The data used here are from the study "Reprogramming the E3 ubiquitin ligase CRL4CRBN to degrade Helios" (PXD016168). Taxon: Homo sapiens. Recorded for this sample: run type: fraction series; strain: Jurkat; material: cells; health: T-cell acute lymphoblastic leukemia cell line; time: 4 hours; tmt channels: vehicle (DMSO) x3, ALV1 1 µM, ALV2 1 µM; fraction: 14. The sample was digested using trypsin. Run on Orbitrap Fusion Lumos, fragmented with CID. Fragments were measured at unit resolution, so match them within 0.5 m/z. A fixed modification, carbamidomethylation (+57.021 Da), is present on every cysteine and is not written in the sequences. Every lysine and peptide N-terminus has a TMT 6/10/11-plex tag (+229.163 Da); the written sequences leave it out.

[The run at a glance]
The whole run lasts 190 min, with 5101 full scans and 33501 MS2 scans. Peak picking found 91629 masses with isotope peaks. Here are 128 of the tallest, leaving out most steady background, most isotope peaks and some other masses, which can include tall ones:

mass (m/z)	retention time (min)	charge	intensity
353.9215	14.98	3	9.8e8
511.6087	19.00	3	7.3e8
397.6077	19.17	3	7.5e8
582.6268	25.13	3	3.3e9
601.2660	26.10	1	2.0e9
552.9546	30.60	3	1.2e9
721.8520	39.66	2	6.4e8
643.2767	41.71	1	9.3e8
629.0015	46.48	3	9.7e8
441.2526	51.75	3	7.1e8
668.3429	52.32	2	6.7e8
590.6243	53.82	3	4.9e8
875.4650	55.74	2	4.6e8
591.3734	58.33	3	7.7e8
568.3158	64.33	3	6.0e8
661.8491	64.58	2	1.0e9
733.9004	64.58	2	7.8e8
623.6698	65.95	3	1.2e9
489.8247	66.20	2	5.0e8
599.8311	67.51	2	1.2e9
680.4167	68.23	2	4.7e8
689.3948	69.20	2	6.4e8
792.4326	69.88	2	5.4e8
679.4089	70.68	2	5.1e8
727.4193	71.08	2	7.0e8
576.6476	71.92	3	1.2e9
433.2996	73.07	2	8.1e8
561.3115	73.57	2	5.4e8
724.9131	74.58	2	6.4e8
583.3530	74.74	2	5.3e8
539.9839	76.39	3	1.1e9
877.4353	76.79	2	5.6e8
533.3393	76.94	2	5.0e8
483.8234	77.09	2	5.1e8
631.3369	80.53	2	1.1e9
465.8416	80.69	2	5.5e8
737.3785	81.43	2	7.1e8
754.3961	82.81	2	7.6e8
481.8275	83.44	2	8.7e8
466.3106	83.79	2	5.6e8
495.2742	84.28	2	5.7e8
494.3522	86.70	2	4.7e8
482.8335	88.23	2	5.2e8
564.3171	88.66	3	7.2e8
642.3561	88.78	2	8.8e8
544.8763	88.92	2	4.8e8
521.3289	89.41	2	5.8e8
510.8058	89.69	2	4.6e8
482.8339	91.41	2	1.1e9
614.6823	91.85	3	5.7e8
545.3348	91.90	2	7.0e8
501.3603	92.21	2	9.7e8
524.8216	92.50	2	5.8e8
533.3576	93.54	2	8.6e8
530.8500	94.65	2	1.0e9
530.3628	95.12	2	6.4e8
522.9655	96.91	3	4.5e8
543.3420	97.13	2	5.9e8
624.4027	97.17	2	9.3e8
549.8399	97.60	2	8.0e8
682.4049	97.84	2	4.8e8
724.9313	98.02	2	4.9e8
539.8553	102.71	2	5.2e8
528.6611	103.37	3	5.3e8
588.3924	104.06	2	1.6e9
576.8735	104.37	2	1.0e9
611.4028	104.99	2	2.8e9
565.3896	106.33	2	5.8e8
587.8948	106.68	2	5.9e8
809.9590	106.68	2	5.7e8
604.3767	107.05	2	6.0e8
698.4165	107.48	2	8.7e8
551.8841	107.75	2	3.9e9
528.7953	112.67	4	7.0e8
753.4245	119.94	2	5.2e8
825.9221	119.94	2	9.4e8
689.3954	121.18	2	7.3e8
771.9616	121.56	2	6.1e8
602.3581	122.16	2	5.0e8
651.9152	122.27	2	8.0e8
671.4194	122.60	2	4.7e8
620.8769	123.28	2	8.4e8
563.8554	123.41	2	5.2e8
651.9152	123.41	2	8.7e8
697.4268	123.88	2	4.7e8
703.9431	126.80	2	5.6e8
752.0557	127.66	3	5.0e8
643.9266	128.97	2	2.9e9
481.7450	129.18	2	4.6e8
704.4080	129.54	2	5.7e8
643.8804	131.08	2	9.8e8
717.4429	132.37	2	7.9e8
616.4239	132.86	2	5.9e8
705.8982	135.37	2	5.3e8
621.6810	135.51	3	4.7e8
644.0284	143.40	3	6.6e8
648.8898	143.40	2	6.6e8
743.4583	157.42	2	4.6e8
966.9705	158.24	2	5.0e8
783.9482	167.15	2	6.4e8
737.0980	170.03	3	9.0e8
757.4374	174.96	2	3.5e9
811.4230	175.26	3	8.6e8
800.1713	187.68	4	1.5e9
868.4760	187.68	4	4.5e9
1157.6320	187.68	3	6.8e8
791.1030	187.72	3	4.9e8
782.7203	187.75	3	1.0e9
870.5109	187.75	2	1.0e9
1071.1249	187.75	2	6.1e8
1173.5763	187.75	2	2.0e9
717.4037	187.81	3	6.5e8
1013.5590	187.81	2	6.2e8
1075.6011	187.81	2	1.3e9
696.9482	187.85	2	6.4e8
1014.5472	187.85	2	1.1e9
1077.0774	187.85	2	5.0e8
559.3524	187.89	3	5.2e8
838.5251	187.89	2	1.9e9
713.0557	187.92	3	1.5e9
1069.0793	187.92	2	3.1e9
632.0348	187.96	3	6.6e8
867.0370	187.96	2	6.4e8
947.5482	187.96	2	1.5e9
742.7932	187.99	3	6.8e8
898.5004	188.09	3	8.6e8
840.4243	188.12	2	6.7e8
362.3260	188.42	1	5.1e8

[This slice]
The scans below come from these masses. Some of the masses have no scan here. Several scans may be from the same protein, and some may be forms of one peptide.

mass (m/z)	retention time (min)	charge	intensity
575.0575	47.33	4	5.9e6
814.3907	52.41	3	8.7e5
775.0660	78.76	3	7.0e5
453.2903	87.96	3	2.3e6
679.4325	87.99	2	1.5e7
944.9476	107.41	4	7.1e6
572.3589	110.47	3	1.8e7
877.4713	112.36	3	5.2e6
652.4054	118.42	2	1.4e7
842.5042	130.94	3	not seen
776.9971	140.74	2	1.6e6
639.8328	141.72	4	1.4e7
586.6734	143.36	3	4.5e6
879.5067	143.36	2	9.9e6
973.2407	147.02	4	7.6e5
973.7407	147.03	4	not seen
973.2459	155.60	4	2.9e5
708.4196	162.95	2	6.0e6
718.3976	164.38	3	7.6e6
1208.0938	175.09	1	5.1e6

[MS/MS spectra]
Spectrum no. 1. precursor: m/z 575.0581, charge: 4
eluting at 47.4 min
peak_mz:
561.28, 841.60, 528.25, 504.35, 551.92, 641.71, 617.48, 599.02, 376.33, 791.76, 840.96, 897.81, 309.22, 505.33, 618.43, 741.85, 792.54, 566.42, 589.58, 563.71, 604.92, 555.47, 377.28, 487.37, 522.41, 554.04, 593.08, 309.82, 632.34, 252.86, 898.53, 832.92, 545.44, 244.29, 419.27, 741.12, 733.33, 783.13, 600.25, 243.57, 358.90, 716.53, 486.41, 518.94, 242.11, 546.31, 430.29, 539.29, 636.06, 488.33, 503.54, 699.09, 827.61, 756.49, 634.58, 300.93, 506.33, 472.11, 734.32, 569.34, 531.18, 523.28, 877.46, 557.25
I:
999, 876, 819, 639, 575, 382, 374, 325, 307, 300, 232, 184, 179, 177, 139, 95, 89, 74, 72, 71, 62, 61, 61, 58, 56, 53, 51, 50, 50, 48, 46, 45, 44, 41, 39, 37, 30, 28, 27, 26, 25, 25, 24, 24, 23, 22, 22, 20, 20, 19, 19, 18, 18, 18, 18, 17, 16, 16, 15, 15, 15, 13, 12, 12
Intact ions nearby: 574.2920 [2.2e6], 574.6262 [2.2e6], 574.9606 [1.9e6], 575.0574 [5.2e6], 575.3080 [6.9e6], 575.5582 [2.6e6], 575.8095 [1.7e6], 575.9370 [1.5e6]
Ion assignments:
- y1 +K, 376.33
- y2 +Q, 504.35
- y3 +I, 617.48
- y3++, 309.22
- y4 +V, 716.53
- b4, 733.33
- b11++, 791.76
- b11+++, 528.25
- b12++ +V, 840.96
- b12+++, 561.28
- b13++ +I, 897.81
- b13+++, 599.02
- b14+++ +Q, 641.71
- y2-H2O, 486.41
- y2-NH3, 487.37
- y1 M+1, 377.28
- y2-NH3 M+1, 488.33
- y2 M+1, 505.33
- y3 M+1, 618.43
- b4 M+1, 734.32
Proposed peptides:
  YEPNPHYHENAVIQK (firm)
Source protein: Sentrin-specific protease 6 (SENP6, Q9GZR1)

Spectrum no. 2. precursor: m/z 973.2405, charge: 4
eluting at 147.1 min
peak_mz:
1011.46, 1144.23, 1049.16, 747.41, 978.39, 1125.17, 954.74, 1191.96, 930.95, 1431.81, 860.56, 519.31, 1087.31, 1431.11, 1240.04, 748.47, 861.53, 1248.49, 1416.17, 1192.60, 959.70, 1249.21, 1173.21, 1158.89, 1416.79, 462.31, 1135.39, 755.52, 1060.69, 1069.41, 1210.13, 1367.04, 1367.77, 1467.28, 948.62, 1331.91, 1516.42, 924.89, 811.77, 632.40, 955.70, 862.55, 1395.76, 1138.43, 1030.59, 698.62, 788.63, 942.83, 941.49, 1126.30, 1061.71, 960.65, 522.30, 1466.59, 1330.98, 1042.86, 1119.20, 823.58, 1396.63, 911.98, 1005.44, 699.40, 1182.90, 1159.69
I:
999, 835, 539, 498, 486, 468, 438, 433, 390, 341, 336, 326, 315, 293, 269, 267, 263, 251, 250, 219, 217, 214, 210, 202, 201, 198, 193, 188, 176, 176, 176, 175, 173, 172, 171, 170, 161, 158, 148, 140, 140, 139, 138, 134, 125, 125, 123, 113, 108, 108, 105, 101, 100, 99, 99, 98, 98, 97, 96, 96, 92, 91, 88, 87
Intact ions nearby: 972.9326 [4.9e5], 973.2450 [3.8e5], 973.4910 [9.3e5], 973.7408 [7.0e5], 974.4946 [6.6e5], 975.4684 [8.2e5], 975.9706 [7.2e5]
Ion assignments:
- y4, 462.31
- y5 +G, 519.31
- y6 +L, 632.40
- y7 +D, 747.41
- y8 +L, 860.56
- y9 +V, 959.70
- y10 +A, 1030.59
- y12 +GA, 1158.89
- y21++, 948.62
- y25++, 1135.39
- y26++ +L, 1191.96
- y27++ +I, 1248.49
- b6, 788.63
- b9 +NSA, 1060.69
- b12 +N[+0.9840]GY, 1395.76
- b20++, 1069.41
- b27++, 1367.04
- b29++ +GA, 1431.11
- b30++ +A, 1466.59
- y7 M+1, 748.47
- y9 M+1, 960.65
- b9 M+1, 1061.71
- y12 M+1, 1159.69
- b12 M+1, 1396.63
Proposed peptides:
  VVTTSANSAN[+0.9840]GYILTSQGAAGGSHDAAGAAVLDLGSEAR (tentative)
  VVTTSAN[+0.9840]SANGYILTSQGAAGGSHDAAGAAVLDLGSEAR (speculative)
Source protein: Forkhead box protein K1 (FOXK1, P85037), if the peptide is right

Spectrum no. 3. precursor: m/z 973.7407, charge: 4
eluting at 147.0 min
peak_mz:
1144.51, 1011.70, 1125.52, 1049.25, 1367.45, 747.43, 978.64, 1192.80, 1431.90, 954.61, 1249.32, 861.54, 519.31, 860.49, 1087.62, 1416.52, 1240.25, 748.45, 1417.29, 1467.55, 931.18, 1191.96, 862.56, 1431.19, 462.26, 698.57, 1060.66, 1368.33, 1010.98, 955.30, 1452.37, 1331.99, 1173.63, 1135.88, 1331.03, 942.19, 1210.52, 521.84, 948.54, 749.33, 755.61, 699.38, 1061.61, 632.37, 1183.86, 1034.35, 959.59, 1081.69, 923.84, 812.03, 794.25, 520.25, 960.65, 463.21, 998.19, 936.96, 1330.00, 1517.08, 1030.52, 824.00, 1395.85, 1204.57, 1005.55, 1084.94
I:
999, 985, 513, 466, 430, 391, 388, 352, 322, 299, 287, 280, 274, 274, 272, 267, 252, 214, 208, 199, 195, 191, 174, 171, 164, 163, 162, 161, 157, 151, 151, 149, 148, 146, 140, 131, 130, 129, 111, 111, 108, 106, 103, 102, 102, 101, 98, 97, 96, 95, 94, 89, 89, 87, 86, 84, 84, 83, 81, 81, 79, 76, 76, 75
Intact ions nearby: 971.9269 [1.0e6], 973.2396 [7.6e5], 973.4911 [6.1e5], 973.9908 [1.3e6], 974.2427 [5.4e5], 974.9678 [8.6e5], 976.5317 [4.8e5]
Ion assignments:
- y4, 462.26
- y5 +G, 519.31
- y6 +L, 632.37
- y7 +D, 747.43
- y8 +L, 860.49
- y9 +V, 959.59
- y10 +A, 1030.52
- y21++, 948.54
- y24++ +SQG, 1084.94
- y26++ +LT, 1191.96
- y28++ +YI, 1330.00
- b9, 1060.66
- b12 +N[+0.9840]GY, 1395.85
- b29++, 1431.19
- a11, 1204.57
- y5 M+1, 520.25
- y7 M+1, 748.45
- b9 M+1, 1061.61
Proposed peptides:
  VVTTSANSAN[+0.9840]GYILTSQGAAGGSHDAAGAAVLDLGSEAR with an M+2 precursor (fair)
  VVTTSAN[+0.9840]SANGYILTSQGAAGGSHDAAGAAVLDLGSEAR with an M+2 precursor (speculative)
  VVTTSANSANGYILTSQ[+0.9840]GAAGGSHDAAGAAVLDLGSEAR with an M+2 precursor (speculative)
Source protein: Forkhead box protein K1 (FOXK1, P85037)

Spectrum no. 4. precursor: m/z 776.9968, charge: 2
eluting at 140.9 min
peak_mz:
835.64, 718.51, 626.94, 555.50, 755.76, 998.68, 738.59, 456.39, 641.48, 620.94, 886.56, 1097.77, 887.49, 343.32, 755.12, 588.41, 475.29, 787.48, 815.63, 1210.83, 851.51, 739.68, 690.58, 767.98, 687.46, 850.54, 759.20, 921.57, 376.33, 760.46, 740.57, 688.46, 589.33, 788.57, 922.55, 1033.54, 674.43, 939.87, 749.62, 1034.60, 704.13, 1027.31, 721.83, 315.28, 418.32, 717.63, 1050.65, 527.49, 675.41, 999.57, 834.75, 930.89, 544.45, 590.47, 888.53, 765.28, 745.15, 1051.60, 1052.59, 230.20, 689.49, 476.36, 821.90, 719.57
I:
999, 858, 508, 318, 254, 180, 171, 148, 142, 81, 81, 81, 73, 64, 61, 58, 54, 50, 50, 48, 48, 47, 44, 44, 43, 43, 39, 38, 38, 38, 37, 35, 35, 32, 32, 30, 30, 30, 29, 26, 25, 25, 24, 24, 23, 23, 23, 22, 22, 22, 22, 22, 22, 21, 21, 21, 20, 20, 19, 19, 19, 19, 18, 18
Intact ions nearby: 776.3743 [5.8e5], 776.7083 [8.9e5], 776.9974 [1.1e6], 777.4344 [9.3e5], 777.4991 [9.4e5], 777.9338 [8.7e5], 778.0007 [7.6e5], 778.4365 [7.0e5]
Ion assignments:
- y1 +K, 376.33
- y3 +PA, 544.45
- y4 +P, 641.48
- y5 +P, 738.59
- y6 +P, 835.64
- y6++, 418.32
- y7 +Y, 998.68
- y8 +V, 1097.77
- y9 +I, 1210.83
- b1 +L, 343.32
- b2 +I, 456.39
- b3 +V, 555.50
- b4 +Y, 718.51
- b5 +P, 815.63
- a1, 315.28
- a4, 690.58
- b4 M+1, 719.57
- y5 M+1, 739.68
- y7 M+1, 999.57
Proposed peptides:
  LIVYPPPPAK (firm)
Source protein: Sentrin-specific protease 6 (SENP6, Q9GZR1)

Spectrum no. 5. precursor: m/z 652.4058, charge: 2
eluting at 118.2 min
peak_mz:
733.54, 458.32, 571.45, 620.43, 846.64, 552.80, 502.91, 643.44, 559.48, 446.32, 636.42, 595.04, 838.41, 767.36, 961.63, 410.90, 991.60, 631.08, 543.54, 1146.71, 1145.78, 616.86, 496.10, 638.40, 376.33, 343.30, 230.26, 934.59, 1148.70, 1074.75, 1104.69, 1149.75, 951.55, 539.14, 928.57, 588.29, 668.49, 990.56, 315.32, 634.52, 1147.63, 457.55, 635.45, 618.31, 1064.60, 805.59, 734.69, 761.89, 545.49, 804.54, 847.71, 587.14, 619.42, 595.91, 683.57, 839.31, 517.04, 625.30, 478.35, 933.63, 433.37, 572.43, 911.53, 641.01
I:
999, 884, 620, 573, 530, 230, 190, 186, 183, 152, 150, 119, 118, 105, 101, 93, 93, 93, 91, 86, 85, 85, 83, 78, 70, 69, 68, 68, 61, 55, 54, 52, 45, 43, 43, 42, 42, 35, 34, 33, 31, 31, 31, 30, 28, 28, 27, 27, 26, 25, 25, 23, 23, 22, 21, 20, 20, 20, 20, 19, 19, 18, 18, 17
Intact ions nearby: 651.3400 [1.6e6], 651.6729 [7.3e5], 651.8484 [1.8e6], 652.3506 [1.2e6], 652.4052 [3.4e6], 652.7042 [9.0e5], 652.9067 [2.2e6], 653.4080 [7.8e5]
Ion assignments:
- y1 +K, 376.33
- y3 +PY, 636.42
- y4 +P, 733.54
- y5 +L, 846.64
- y6 +D, 961.63
- b1 +L, 343.30
- b2 +D, 458.32
- b3 +L, 571.45
- b4 +P, 668.49
- b6 +PY, 928.57
- a1, 315.32
- a3, 543.54
- prec-H2O++, 643.44
- b3 M+1, 572.43
- y4 M+1, 734.69
- y5 M+1, 847.71
Proposed peptides:
  LDLPPYK (firm)
Source protein: Acid ceramidase (ASAH1, Q13510) (or a close relative)

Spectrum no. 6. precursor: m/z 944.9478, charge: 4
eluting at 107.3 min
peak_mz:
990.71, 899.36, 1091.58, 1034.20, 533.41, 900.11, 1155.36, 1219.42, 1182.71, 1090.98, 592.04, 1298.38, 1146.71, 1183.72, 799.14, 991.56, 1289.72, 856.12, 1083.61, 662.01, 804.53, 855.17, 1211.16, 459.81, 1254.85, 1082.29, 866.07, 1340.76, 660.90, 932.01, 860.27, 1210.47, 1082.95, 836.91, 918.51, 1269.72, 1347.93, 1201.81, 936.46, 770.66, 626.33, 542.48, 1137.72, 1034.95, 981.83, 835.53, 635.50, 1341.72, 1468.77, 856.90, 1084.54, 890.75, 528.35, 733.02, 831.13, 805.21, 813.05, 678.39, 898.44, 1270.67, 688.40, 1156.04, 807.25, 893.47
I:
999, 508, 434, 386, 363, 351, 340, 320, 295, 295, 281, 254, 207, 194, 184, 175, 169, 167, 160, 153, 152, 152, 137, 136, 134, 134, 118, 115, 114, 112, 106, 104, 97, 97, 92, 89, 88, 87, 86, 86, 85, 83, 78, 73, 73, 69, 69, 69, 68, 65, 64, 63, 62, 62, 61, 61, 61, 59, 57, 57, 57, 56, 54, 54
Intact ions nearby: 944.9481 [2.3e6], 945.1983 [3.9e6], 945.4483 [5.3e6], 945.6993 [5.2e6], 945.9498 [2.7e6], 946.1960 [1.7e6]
Ion assignments:
- y4, 678.39
- y13++, 804.53
- y14++ +T, 855.17
- y15++ +S, 898.44
- y17++ +PS, 990.71
- y17+++, 660.90
- y18++ +S, 1034.20
- y19++ +N, 1090.98
- y20++ +Q, 1155.36
- y20+++, 770.66
- y21++ +Q, 1219.42
- y22++ +A, 1254.85
- y22+++, 836.91
- y23++ +S, 1298.38
- y23+++, 866.07
- y24++ +V, 1347.93
- b4, 528.35
- b5 +C, 688.40
- b6 +F, 835.53
- b7 +T, 936.46
- b8 +F, 1083.61
- b8++, 542.48
- b9 +V, 1182.71
- b9++, 592.04
- b10 +S, 1269.72
- b11 +A, 1340.76
- b12 +Q, 1468.77
- b13++ +Q, 799.14
- b14++ +N, 856.12
- b18++, 1034.95
- b7-H2O, 918.51
- b8 M+1, 1084.54
- b9 M+1, 1183.72
- b10 M+1, 1270.67
- b11 M+1, 1341.72
Proposed peptides:
  GAGLCFTFVSAQQNSPSSTGSGNTEHSCSSQK (firm)
Source protein: Serine/threonine-protein kinase tousled-like 2 (TLK2, Q86UE8)

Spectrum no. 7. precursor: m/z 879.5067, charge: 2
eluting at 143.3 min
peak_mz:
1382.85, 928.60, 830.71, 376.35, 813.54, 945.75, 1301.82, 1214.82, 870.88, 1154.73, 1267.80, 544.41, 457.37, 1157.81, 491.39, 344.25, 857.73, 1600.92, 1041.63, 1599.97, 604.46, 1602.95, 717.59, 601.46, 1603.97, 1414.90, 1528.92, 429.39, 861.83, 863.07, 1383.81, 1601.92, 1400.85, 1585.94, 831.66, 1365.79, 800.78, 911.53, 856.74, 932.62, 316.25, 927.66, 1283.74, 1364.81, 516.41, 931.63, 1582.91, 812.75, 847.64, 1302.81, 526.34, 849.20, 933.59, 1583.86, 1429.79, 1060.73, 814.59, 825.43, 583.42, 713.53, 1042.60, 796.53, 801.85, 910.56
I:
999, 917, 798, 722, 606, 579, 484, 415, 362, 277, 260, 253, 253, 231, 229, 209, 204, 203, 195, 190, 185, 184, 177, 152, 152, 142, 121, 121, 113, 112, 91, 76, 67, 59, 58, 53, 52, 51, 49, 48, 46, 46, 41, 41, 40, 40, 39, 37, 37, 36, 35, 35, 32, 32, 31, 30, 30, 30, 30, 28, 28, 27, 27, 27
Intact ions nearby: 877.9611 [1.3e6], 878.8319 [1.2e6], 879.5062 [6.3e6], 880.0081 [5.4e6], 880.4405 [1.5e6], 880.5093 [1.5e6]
Ion assignments:
- y1 +K, 376.35
- y2 +D, 491.39
- y3 +I, 604.46
- y4 +L, 717.59
- y5 +L, 830.71
- y6 +D, 945.75
- y7 +D, 1060.73
- y8 +P, 1157.81
- y9 +G, 1214.82
- y10 +S, 1301.82
- y11 +L, 1414.90
- b1 +N, 344.25
- b2 +L, 457.37
- b3 +S, 544.41
- b4 +G, 601.46
- b6 +PD, 813.54
- b7 +D, 928.60
- b8 +L, 1041.63
- b9 +L, 1154.73
- b10 +I, 1267.80
- b11 +D, 1382.85
- y5-H2O, 812.75
- y6-H2O, 927.66
- y10-H2O, 1283.74
- b3-H2O, 526.34
- b4-H2O, 583.42
- b6-NH3, 796.53
- b7-H2O, 910.56
- b7-NH3, 911.53
- b11-H2O, 1364.81
- b11-NH3, 1365.79
- a1, 316.25
- a2, 429.39
- a3, 516.41
- prec-H2O++, 870.88
- b6 M+1, 814.59
- y5 M+1, 831.66
- y10 M+1, 1302.81
- b11 M+1, 1383.81
Proposed peptides:
  NLSGPDDLLIDK (firm)
Source protein: Protein MMS22-like (MMS22L, Q6ZRQ5)

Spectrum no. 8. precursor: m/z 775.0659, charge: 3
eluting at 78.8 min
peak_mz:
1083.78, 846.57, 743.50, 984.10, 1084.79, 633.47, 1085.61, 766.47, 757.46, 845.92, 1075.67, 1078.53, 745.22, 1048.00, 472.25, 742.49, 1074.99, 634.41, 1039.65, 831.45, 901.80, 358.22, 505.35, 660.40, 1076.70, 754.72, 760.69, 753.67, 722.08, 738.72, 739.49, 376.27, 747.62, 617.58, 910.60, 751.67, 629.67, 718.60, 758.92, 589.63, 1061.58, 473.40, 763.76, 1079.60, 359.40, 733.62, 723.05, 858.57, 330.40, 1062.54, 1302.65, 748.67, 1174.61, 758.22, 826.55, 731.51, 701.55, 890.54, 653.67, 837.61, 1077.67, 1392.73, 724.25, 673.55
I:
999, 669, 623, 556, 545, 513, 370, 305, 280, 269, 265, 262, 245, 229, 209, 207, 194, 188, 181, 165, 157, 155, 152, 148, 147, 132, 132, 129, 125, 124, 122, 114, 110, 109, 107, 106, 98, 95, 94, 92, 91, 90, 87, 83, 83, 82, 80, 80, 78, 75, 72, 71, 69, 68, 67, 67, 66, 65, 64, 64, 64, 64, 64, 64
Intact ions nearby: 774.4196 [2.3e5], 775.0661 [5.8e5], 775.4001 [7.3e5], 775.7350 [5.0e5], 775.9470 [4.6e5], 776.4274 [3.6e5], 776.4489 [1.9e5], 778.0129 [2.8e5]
Ion assignments:
- y3 +WKR, 718.60
- y6 +CAE, 1078.53
- y7++ +V, 589.63
- y8++ +Q, 653.67
- y9++ +C, 733.62
- y11++ +PQ, 845.92
- b1 +Q, 358.22
- b2 +F, 505.35
- b3 +Q, 633.47
- b5 +PQ, 858.57
- b10++, 738.72
- b13++ +EWK, 1074.99
- y3-NH3, 701.55
- y6-NH3, 1061.58
- a1, 330.40
- b3 M+1, 634.41
- y6-NH3 M+1, 1062.54
- y6 M+1, 1079.60
Proposed peptides:
  QFQPQCQVCAEWKR (firm)
Source protein: Uncharacterized protein CXorf38 (CXorf38, Q8TB03)

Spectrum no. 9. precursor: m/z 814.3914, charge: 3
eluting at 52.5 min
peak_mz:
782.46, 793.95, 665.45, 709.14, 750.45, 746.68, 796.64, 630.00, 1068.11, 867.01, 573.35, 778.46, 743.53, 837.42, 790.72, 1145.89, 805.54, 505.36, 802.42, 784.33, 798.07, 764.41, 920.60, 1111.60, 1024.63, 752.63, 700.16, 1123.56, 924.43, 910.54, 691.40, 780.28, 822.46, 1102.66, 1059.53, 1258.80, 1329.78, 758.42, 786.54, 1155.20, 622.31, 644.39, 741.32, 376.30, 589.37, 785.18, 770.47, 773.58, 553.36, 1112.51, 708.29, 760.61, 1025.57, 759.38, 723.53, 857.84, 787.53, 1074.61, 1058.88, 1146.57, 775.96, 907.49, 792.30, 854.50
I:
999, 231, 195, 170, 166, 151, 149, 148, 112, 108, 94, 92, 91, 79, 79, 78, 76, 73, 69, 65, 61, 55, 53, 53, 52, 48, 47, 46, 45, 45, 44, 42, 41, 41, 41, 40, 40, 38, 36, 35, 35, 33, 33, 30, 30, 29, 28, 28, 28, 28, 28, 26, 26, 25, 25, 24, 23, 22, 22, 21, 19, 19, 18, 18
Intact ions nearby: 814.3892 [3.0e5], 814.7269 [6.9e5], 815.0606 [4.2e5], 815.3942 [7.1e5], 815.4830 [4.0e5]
Ion assignments:
- y6, 622.31
- y8 +AS, 780.28
- y9 +G, 837.42
- y10 +S, 924.43
- b6, 778.46
- b10, 1074.61
- b11++ +A, 573.35
- b12 +I, 1258.80
- b12++, 630.00
- b13 +A, 1329.78
- b13++, 665.45
- b18++, 867.01
- b21++ +SNN, 1024.63
- b22++ +S, 1068.11
- b23++ +S, 1111.60
- b24++ +S, 1155.20
- y4-H2O, 376.30
- b16-H2O++, 793.95
- b14++ or y7, 709.14
- b15-H2O++ or a6, 750.45
Proposed peptides:
  SVSTSSPAGAAIASTSGASNNSSSN (good)
Source protein: Serine/threonine-protein kinase tousled-like 2 (TLK2, Q86UE8)

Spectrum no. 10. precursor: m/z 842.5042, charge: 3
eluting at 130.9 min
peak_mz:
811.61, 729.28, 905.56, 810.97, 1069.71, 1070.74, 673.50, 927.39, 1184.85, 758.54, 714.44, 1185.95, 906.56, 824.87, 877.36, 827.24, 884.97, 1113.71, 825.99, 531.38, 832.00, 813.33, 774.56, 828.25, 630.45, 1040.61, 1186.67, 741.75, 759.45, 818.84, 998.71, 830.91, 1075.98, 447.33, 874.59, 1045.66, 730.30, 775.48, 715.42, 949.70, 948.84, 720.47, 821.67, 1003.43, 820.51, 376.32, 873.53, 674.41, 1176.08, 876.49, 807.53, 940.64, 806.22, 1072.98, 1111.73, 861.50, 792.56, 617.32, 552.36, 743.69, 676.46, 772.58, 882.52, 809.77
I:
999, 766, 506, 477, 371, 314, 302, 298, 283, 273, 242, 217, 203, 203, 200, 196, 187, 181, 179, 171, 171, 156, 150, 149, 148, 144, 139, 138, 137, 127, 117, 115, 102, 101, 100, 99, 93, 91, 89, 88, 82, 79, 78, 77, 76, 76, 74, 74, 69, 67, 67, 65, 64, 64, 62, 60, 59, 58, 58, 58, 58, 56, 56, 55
Ion assignments:
- y1 +K, 376.32
- y2 +A, 447.33
- y4 +PE, 673.50
- y5 +T, 774.56
- y6 +V, 873.53
- y8 +PV, 1069.71
- y9++ +K, 714.44
- y11++ +PP, 810.97
- y12++ +F, 884.97
- y13++ +Q, 948.84
- b3 +ATE, 531.38
- b4 +V, 630.45
- b5 +Q, 758.54
- b6 +F, 905.56
- b9++ +PPK, 729.28
- b11++ +PV, 827.24
- b13++ +VT, 927.39
- b16++ +PEA, 1075.98
- y4 M+1, 674.41
- b5 M+1, 759.45
- y5 M+1, 775.48
- b6 M+1, 906.56
- y8 M+1, 1070.74
Proposed peptides:
  ATEVQFPPKPVVTPEAK (firm)
Source protein: Serine/threonine-protein kinase tousled-like 2 (TLK2, Q86UE8)

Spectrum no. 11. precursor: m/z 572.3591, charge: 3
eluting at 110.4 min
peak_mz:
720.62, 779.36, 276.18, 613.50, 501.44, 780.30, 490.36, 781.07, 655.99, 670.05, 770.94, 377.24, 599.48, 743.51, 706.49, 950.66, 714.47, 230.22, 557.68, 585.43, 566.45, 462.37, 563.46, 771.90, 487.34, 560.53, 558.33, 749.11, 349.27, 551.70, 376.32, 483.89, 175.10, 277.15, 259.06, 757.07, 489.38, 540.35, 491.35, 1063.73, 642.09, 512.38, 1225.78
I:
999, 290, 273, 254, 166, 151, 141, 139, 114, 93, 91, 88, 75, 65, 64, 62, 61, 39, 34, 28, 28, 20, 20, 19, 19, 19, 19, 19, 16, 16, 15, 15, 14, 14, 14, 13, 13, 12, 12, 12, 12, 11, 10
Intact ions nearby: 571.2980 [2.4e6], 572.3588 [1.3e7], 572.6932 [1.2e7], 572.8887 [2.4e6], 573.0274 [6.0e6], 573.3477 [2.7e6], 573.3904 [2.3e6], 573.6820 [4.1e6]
Ion assignments:
- y2 +TR, 276.18
- y6, 714.47
- y9 +PGK, 1225.78
- y9++, 613.50
- y10++ +I, 670.05
- b1 +F, 377.24
- b2 +I, 490.36
- b5++ +PGK, 501.44
- b8++ +PVL, 655.99
- b9++ +E, 720.62
- b10++ +T, 770.94
- prec-H2O+++, 566.45
- b2 M+1, 491.35
Proposed peptides:
  FIPGKPVLETR (good)
Source protein: NFU1 iron-sulfur cluster scaffold homolog, mitochondrial (NFU1, Q9UMS0)

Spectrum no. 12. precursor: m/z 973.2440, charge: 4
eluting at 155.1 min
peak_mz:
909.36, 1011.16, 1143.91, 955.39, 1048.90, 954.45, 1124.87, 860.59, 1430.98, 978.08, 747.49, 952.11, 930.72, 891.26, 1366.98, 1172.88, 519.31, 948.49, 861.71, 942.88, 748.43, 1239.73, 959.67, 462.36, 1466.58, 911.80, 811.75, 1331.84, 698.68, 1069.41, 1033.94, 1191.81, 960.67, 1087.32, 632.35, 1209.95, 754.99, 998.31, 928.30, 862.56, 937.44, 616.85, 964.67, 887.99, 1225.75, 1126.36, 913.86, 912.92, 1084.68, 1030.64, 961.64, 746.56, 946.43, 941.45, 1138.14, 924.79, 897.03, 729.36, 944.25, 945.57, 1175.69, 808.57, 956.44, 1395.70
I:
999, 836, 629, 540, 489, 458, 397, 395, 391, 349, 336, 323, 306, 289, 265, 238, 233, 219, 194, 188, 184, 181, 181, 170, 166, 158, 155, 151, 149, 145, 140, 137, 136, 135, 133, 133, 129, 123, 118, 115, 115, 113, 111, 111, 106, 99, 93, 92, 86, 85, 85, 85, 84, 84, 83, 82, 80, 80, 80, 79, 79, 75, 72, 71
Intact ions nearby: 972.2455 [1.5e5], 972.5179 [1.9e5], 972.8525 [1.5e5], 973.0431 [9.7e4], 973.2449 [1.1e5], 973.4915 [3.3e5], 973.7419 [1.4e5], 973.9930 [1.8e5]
Ion assignments:
- y4, 462.36
- y5 +G, 519.31
- y6 +L, 632.35
- y7 +D, 747.49
- y8 +L, 860.59
- y9 +V, 959.67
- y10 +A, 1030.64
- y21++, 948.49
- y26++, 1191.81
- y30+++, 944.25
- b10, 1175.69
- b19++, 1033.94
- b20++ +A, 1069.41
- b27++, 1366.98
- b29++ +GA, 1430.98
- b30++ +A, 1466.58
- y24++ or y11-NH3, 1084.68
- b22++ or y25-H2O++, 1126.36
- y7 M+1, 748.43
- y8 M+1, 861.71
- y9 M+1, 960.67
Proposed peptides:
  VVTTSANSAN[+0.9840]GYILTSQGAAGGSHDAAGAAVLDLGSEAR (fair)
  VVTTSAN[+0.9840]SANGYILTSQGAAGGSHDAAGAAVLDLGSEAR (speculative)
Source protein: Forkhead box protein K1 (FOXK1, P85037), if the peptide is right

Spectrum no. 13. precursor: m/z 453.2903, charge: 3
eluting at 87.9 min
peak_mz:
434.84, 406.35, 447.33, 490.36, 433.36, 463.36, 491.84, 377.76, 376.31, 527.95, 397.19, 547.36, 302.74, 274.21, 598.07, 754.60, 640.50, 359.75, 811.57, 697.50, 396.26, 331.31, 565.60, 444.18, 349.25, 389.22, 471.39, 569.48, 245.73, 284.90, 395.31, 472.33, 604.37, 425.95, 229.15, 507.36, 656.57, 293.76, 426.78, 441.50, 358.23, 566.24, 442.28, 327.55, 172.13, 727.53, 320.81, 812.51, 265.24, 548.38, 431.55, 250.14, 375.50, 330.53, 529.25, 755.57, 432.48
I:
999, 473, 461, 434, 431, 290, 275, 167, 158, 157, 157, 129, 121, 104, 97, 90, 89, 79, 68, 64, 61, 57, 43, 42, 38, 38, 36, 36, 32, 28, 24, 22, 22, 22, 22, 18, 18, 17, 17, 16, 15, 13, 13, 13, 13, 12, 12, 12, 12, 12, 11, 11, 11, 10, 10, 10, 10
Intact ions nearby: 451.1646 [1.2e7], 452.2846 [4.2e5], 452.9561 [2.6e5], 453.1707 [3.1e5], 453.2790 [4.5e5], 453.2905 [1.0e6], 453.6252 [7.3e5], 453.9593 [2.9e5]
Ion assignments:
- y1 +K, 376.31
- y2 +G, 433.36
- y3 +G, 490.36
- y3++, 245.73
- y4 +G, 547.36
- y4++, 274.21
- y5 +G, 604.37
- y5++, 302.74
- y6++ +G, 331.31
- y7++ +G, 359.75
- y8++ +A, 395.31
- b3 +LIL, 569.48
- b4 +A, 640.50
- b5 +G, 697.50
- b5++, 349.25
- b6 +G, 754.60
- b6++, 377.76
- b7 +G, 811.57
- b7++, 406.35
- b8++ +G, 434.84
- b9++ +G, 463.36
- b10++ +G, 491.84
- b8-H2O++, 425.95
- prec-H2O+++, 447.33
- y4 M+1, 548.38
- b6 M+1, 755.57
- b7 M+1, 812.51
Proposed peptides:
  LILAGGGGGGK (firm)
Source protein: Transcription factor SOX-4 (SOX4, Q06945)

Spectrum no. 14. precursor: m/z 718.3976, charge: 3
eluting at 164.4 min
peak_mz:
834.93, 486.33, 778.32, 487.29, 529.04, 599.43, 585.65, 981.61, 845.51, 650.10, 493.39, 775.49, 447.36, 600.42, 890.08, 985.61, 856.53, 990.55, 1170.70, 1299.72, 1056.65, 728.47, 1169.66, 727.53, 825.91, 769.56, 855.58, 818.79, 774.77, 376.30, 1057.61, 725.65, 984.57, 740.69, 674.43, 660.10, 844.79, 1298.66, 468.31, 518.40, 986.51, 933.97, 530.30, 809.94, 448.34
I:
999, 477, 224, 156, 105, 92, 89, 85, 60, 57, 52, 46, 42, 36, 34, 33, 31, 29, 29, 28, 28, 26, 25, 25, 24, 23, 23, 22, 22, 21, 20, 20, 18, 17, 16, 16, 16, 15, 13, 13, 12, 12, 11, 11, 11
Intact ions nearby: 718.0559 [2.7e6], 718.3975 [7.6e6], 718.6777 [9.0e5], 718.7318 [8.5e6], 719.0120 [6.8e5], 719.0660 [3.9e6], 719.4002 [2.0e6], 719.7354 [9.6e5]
Ion assignments:
- y4, 486.33
- y5 +L, 599.43
- y6 +Q, 727.53
- y7 +Q, 855.58
- y8 +E, 984.57
- b5, 728.47
- b6 +Q, 856.53
- b7 +E, 985.61
- b8 +A, 1056.65
- b8++, 529.04
- b9 +L, 1169.66
- b9++, 585.65
- b10 +E, 1298.66
- b12++ +QQ, 778.32
- b13++ +L, 834.93
- y4 M+1, 487.29
- y5 M+1, 600.42
- b7 M+1, 986.51
- b8 M+1, 1057.61
Proposed peptides:
  VAEQAQEALEQQLPTLR (firm)
Source protein: Rootletin (CROCC, Q5TZA2)

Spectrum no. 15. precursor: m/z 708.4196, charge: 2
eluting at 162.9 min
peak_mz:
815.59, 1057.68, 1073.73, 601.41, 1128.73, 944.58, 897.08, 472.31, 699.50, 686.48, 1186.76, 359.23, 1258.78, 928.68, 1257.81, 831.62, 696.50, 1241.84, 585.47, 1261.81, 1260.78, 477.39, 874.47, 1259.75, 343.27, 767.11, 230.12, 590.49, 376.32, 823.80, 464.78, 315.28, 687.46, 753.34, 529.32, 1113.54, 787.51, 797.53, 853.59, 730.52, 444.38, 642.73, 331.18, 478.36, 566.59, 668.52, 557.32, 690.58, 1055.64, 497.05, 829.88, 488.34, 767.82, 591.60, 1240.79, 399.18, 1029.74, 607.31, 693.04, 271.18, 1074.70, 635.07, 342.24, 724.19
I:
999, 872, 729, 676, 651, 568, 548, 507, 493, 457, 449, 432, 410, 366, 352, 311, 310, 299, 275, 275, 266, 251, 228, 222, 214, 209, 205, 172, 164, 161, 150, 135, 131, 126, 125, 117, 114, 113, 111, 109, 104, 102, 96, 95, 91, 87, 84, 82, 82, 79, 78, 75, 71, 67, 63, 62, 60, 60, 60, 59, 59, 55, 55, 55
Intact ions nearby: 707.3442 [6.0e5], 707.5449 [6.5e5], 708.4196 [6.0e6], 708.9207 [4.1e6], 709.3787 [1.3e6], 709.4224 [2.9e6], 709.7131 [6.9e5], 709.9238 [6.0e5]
Ion assignments:
- y3 +AIR, 359.23
- y4 +E, 488.34
- y5 +L, 601.41
- y6 +E, 730.52
- y7 +T, 831.62
- y8 +L, 944.58
- y9 +E, 1073.73
- b1 +L, 343.27
- b2 +E, 472.31
- b3 +L, 585.47
- b4 +T, 686.48
- b5 +E, 815.59
- b6 +L, 928.68
- b7 +E, 1057.68
- b8 +A, 1128.73
- b9 +I, 1241.84
- y2-NH3, 271.18
- y3-NH3, 342.24
- y9-H2O, 1055.64
- b4-H2O, 668.52
- b5-H2O, 797.53
- a1, 315.28
- a2, 444.38
- a3, 557.32
- a5, 787.51
- a7, 1029.74
- prec-H2O++, 699.50
- b4 M+1, 687.46
- y9 M+1, 1074.70
Proposed peptides:
  LELTELEAIR (firm)
Source protein: TBC1 domain family member 2B (TBC1D2B, Q9UPU7)

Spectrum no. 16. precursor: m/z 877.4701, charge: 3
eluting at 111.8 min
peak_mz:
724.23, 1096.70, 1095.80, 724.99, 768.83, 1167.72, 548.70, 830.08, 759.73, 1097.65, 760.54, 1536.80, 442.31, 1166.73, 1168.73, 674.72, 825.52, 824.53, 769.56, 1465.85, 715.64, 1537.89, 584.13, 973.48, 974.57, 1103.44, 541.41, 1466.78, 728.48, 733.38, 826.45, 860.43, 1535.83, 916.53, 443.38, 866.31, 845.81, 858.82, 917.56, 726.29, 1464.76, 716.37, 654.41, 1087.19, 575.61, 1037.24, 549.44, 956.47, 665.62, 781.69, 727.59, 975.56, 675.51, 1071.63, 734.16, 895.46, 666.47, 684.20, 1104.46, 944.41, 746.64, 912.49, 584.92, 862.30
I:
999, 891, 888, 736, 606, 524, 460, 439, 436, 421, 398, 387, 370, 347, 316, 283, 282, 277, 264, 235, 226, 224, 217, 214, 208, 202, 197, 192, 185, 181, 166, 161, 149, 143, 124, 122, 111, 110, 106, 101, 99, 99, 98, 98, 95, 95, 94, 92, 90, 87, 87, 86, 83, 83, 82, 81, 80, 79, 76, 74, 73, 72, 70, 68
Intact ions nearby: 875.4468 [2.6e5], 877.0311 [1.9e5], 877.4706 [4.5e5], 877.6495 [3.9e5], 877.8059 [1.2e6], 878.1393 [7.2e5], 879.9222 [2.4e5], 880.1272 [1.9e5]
Ion assignments:
- y4, 442.31
- y5 +V, 541.41
- y7 +SV, 727.59
- y8 +P, 824.53
- y11 +PSS, 1095.80
- y11++, 548.70
- y12 +A, 1166.73
- y12++, 584.13
- y14++ +TV, 684.20
- b7, 916.53
- b8 +G, 973.48
- b10 +PP, 1167.72
- b13 +PTV, 1464.76
- b13++, 733.38
- b14 +A, 1535.83
- b14++, 768.83
- b16++ +PS, 860.43
- b8-NH3, 956.47
- b14-H2O++, 759.73
- y4 M+1, 443.38
- b7 M+1, 917.56
- b10 M+1, 1168.73
Proposed peptides:
  LSEGEGNGPPPTVAPSSPSVVPVAR (good)
Source protein: TBC1 domain family member 2B (TBC1D2B, Q9UPU7)

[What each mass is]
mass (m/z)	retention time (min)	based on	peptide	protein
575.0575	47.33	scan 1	YEPNPHYHENAVIQK	SENP6
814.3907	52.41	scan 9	SVSTSSPAGAAIASTSGASNNSSSN	TLK2
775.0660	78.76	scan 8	QFQPQCQVCAEWKR	CXorf38
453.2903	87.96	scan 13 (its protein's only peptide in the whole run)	LILAGGGGGGK	SOX4 (rests on one peptide)
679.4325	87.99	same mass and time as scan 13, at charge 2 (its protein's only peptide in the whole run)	LILAGGGGGGK	SOX4 (rests on one peptide)
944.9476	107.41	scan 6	GAGLCFTFVSAQQNSPSSTGSGNTEHSCSSQK	TLK2
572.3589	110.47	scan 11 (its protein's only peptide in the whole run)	FIPGKPVLETR	NFU1 (rests on one peptide)
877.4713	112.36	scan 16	LSEGEGNGPPPTVAPSSPSVVPVAR	TBC1D2B
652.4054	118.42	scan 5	LDLPPYK	ASAH1 (or a close relative)
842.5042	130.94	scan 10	ATEVQFPPKPVVTPEAK	TLK2
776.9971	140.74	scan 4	LIVYPPPPAK	SENP6
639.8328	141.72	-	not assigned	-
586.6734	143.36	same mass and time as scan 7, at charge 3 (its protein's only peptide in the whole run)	NLSGPDDLLIDK	MMS22L (rests on one peptide)
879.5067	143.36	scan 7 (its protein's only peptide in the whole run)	NLSGPDDLLIDK	MMS22L (rests on one peptide)
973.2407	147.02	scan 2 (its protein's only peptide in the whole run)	VVTTSANSAN[+0.9840]GYILTSQGAAGGSHDAAGAAVLDLGSEAR (uncertain)	FOXK1, if the peptide is right (rests on one peptide)
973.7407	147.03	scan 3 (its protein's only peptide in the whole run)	VVTTSANSAN[+0.9840]GYILTSQGAAGGSHDAAGAAVLDLGSEAR with an M+2 precursor (uncertain)	FOXK1 (rests on one peptide)
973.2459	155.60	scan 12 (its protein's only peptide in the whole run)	VVTTSANSAN[+0.9840]GYILTSQGAAGGSHDAAGAAVLDLGSEAR (uncertain)	FOXK1, if the peptide is right (rests on one peptide)
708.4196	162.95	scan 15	LELTELEAIR	TBC1D2B
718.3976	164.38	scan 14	VAEQAQEALEQQLPTLR	CROCC
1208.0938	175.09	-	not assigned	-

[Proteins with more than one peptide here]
- Scans 1 and 4: 2 peptides of Sentrin-specific protease 6 (SENP6, Q9GZR1). These scans cover residues 654-663 and 781-795 of its 1112 residues.
- Scans 6, 9 and 10: 3 peptides of Serine/threonine-protein kinase tousled-like 2 (TLK2, Q86UE8). These scans cover residues 168-199, 699-715 and 748-772 of its 772 residues.
- Scans 15 and 16: 2 peptides of TBC1 domain family member 2B (TBC1D2B, Q9UPU7). These scans cover residues 457-481 and 930-939 of its 963 residues.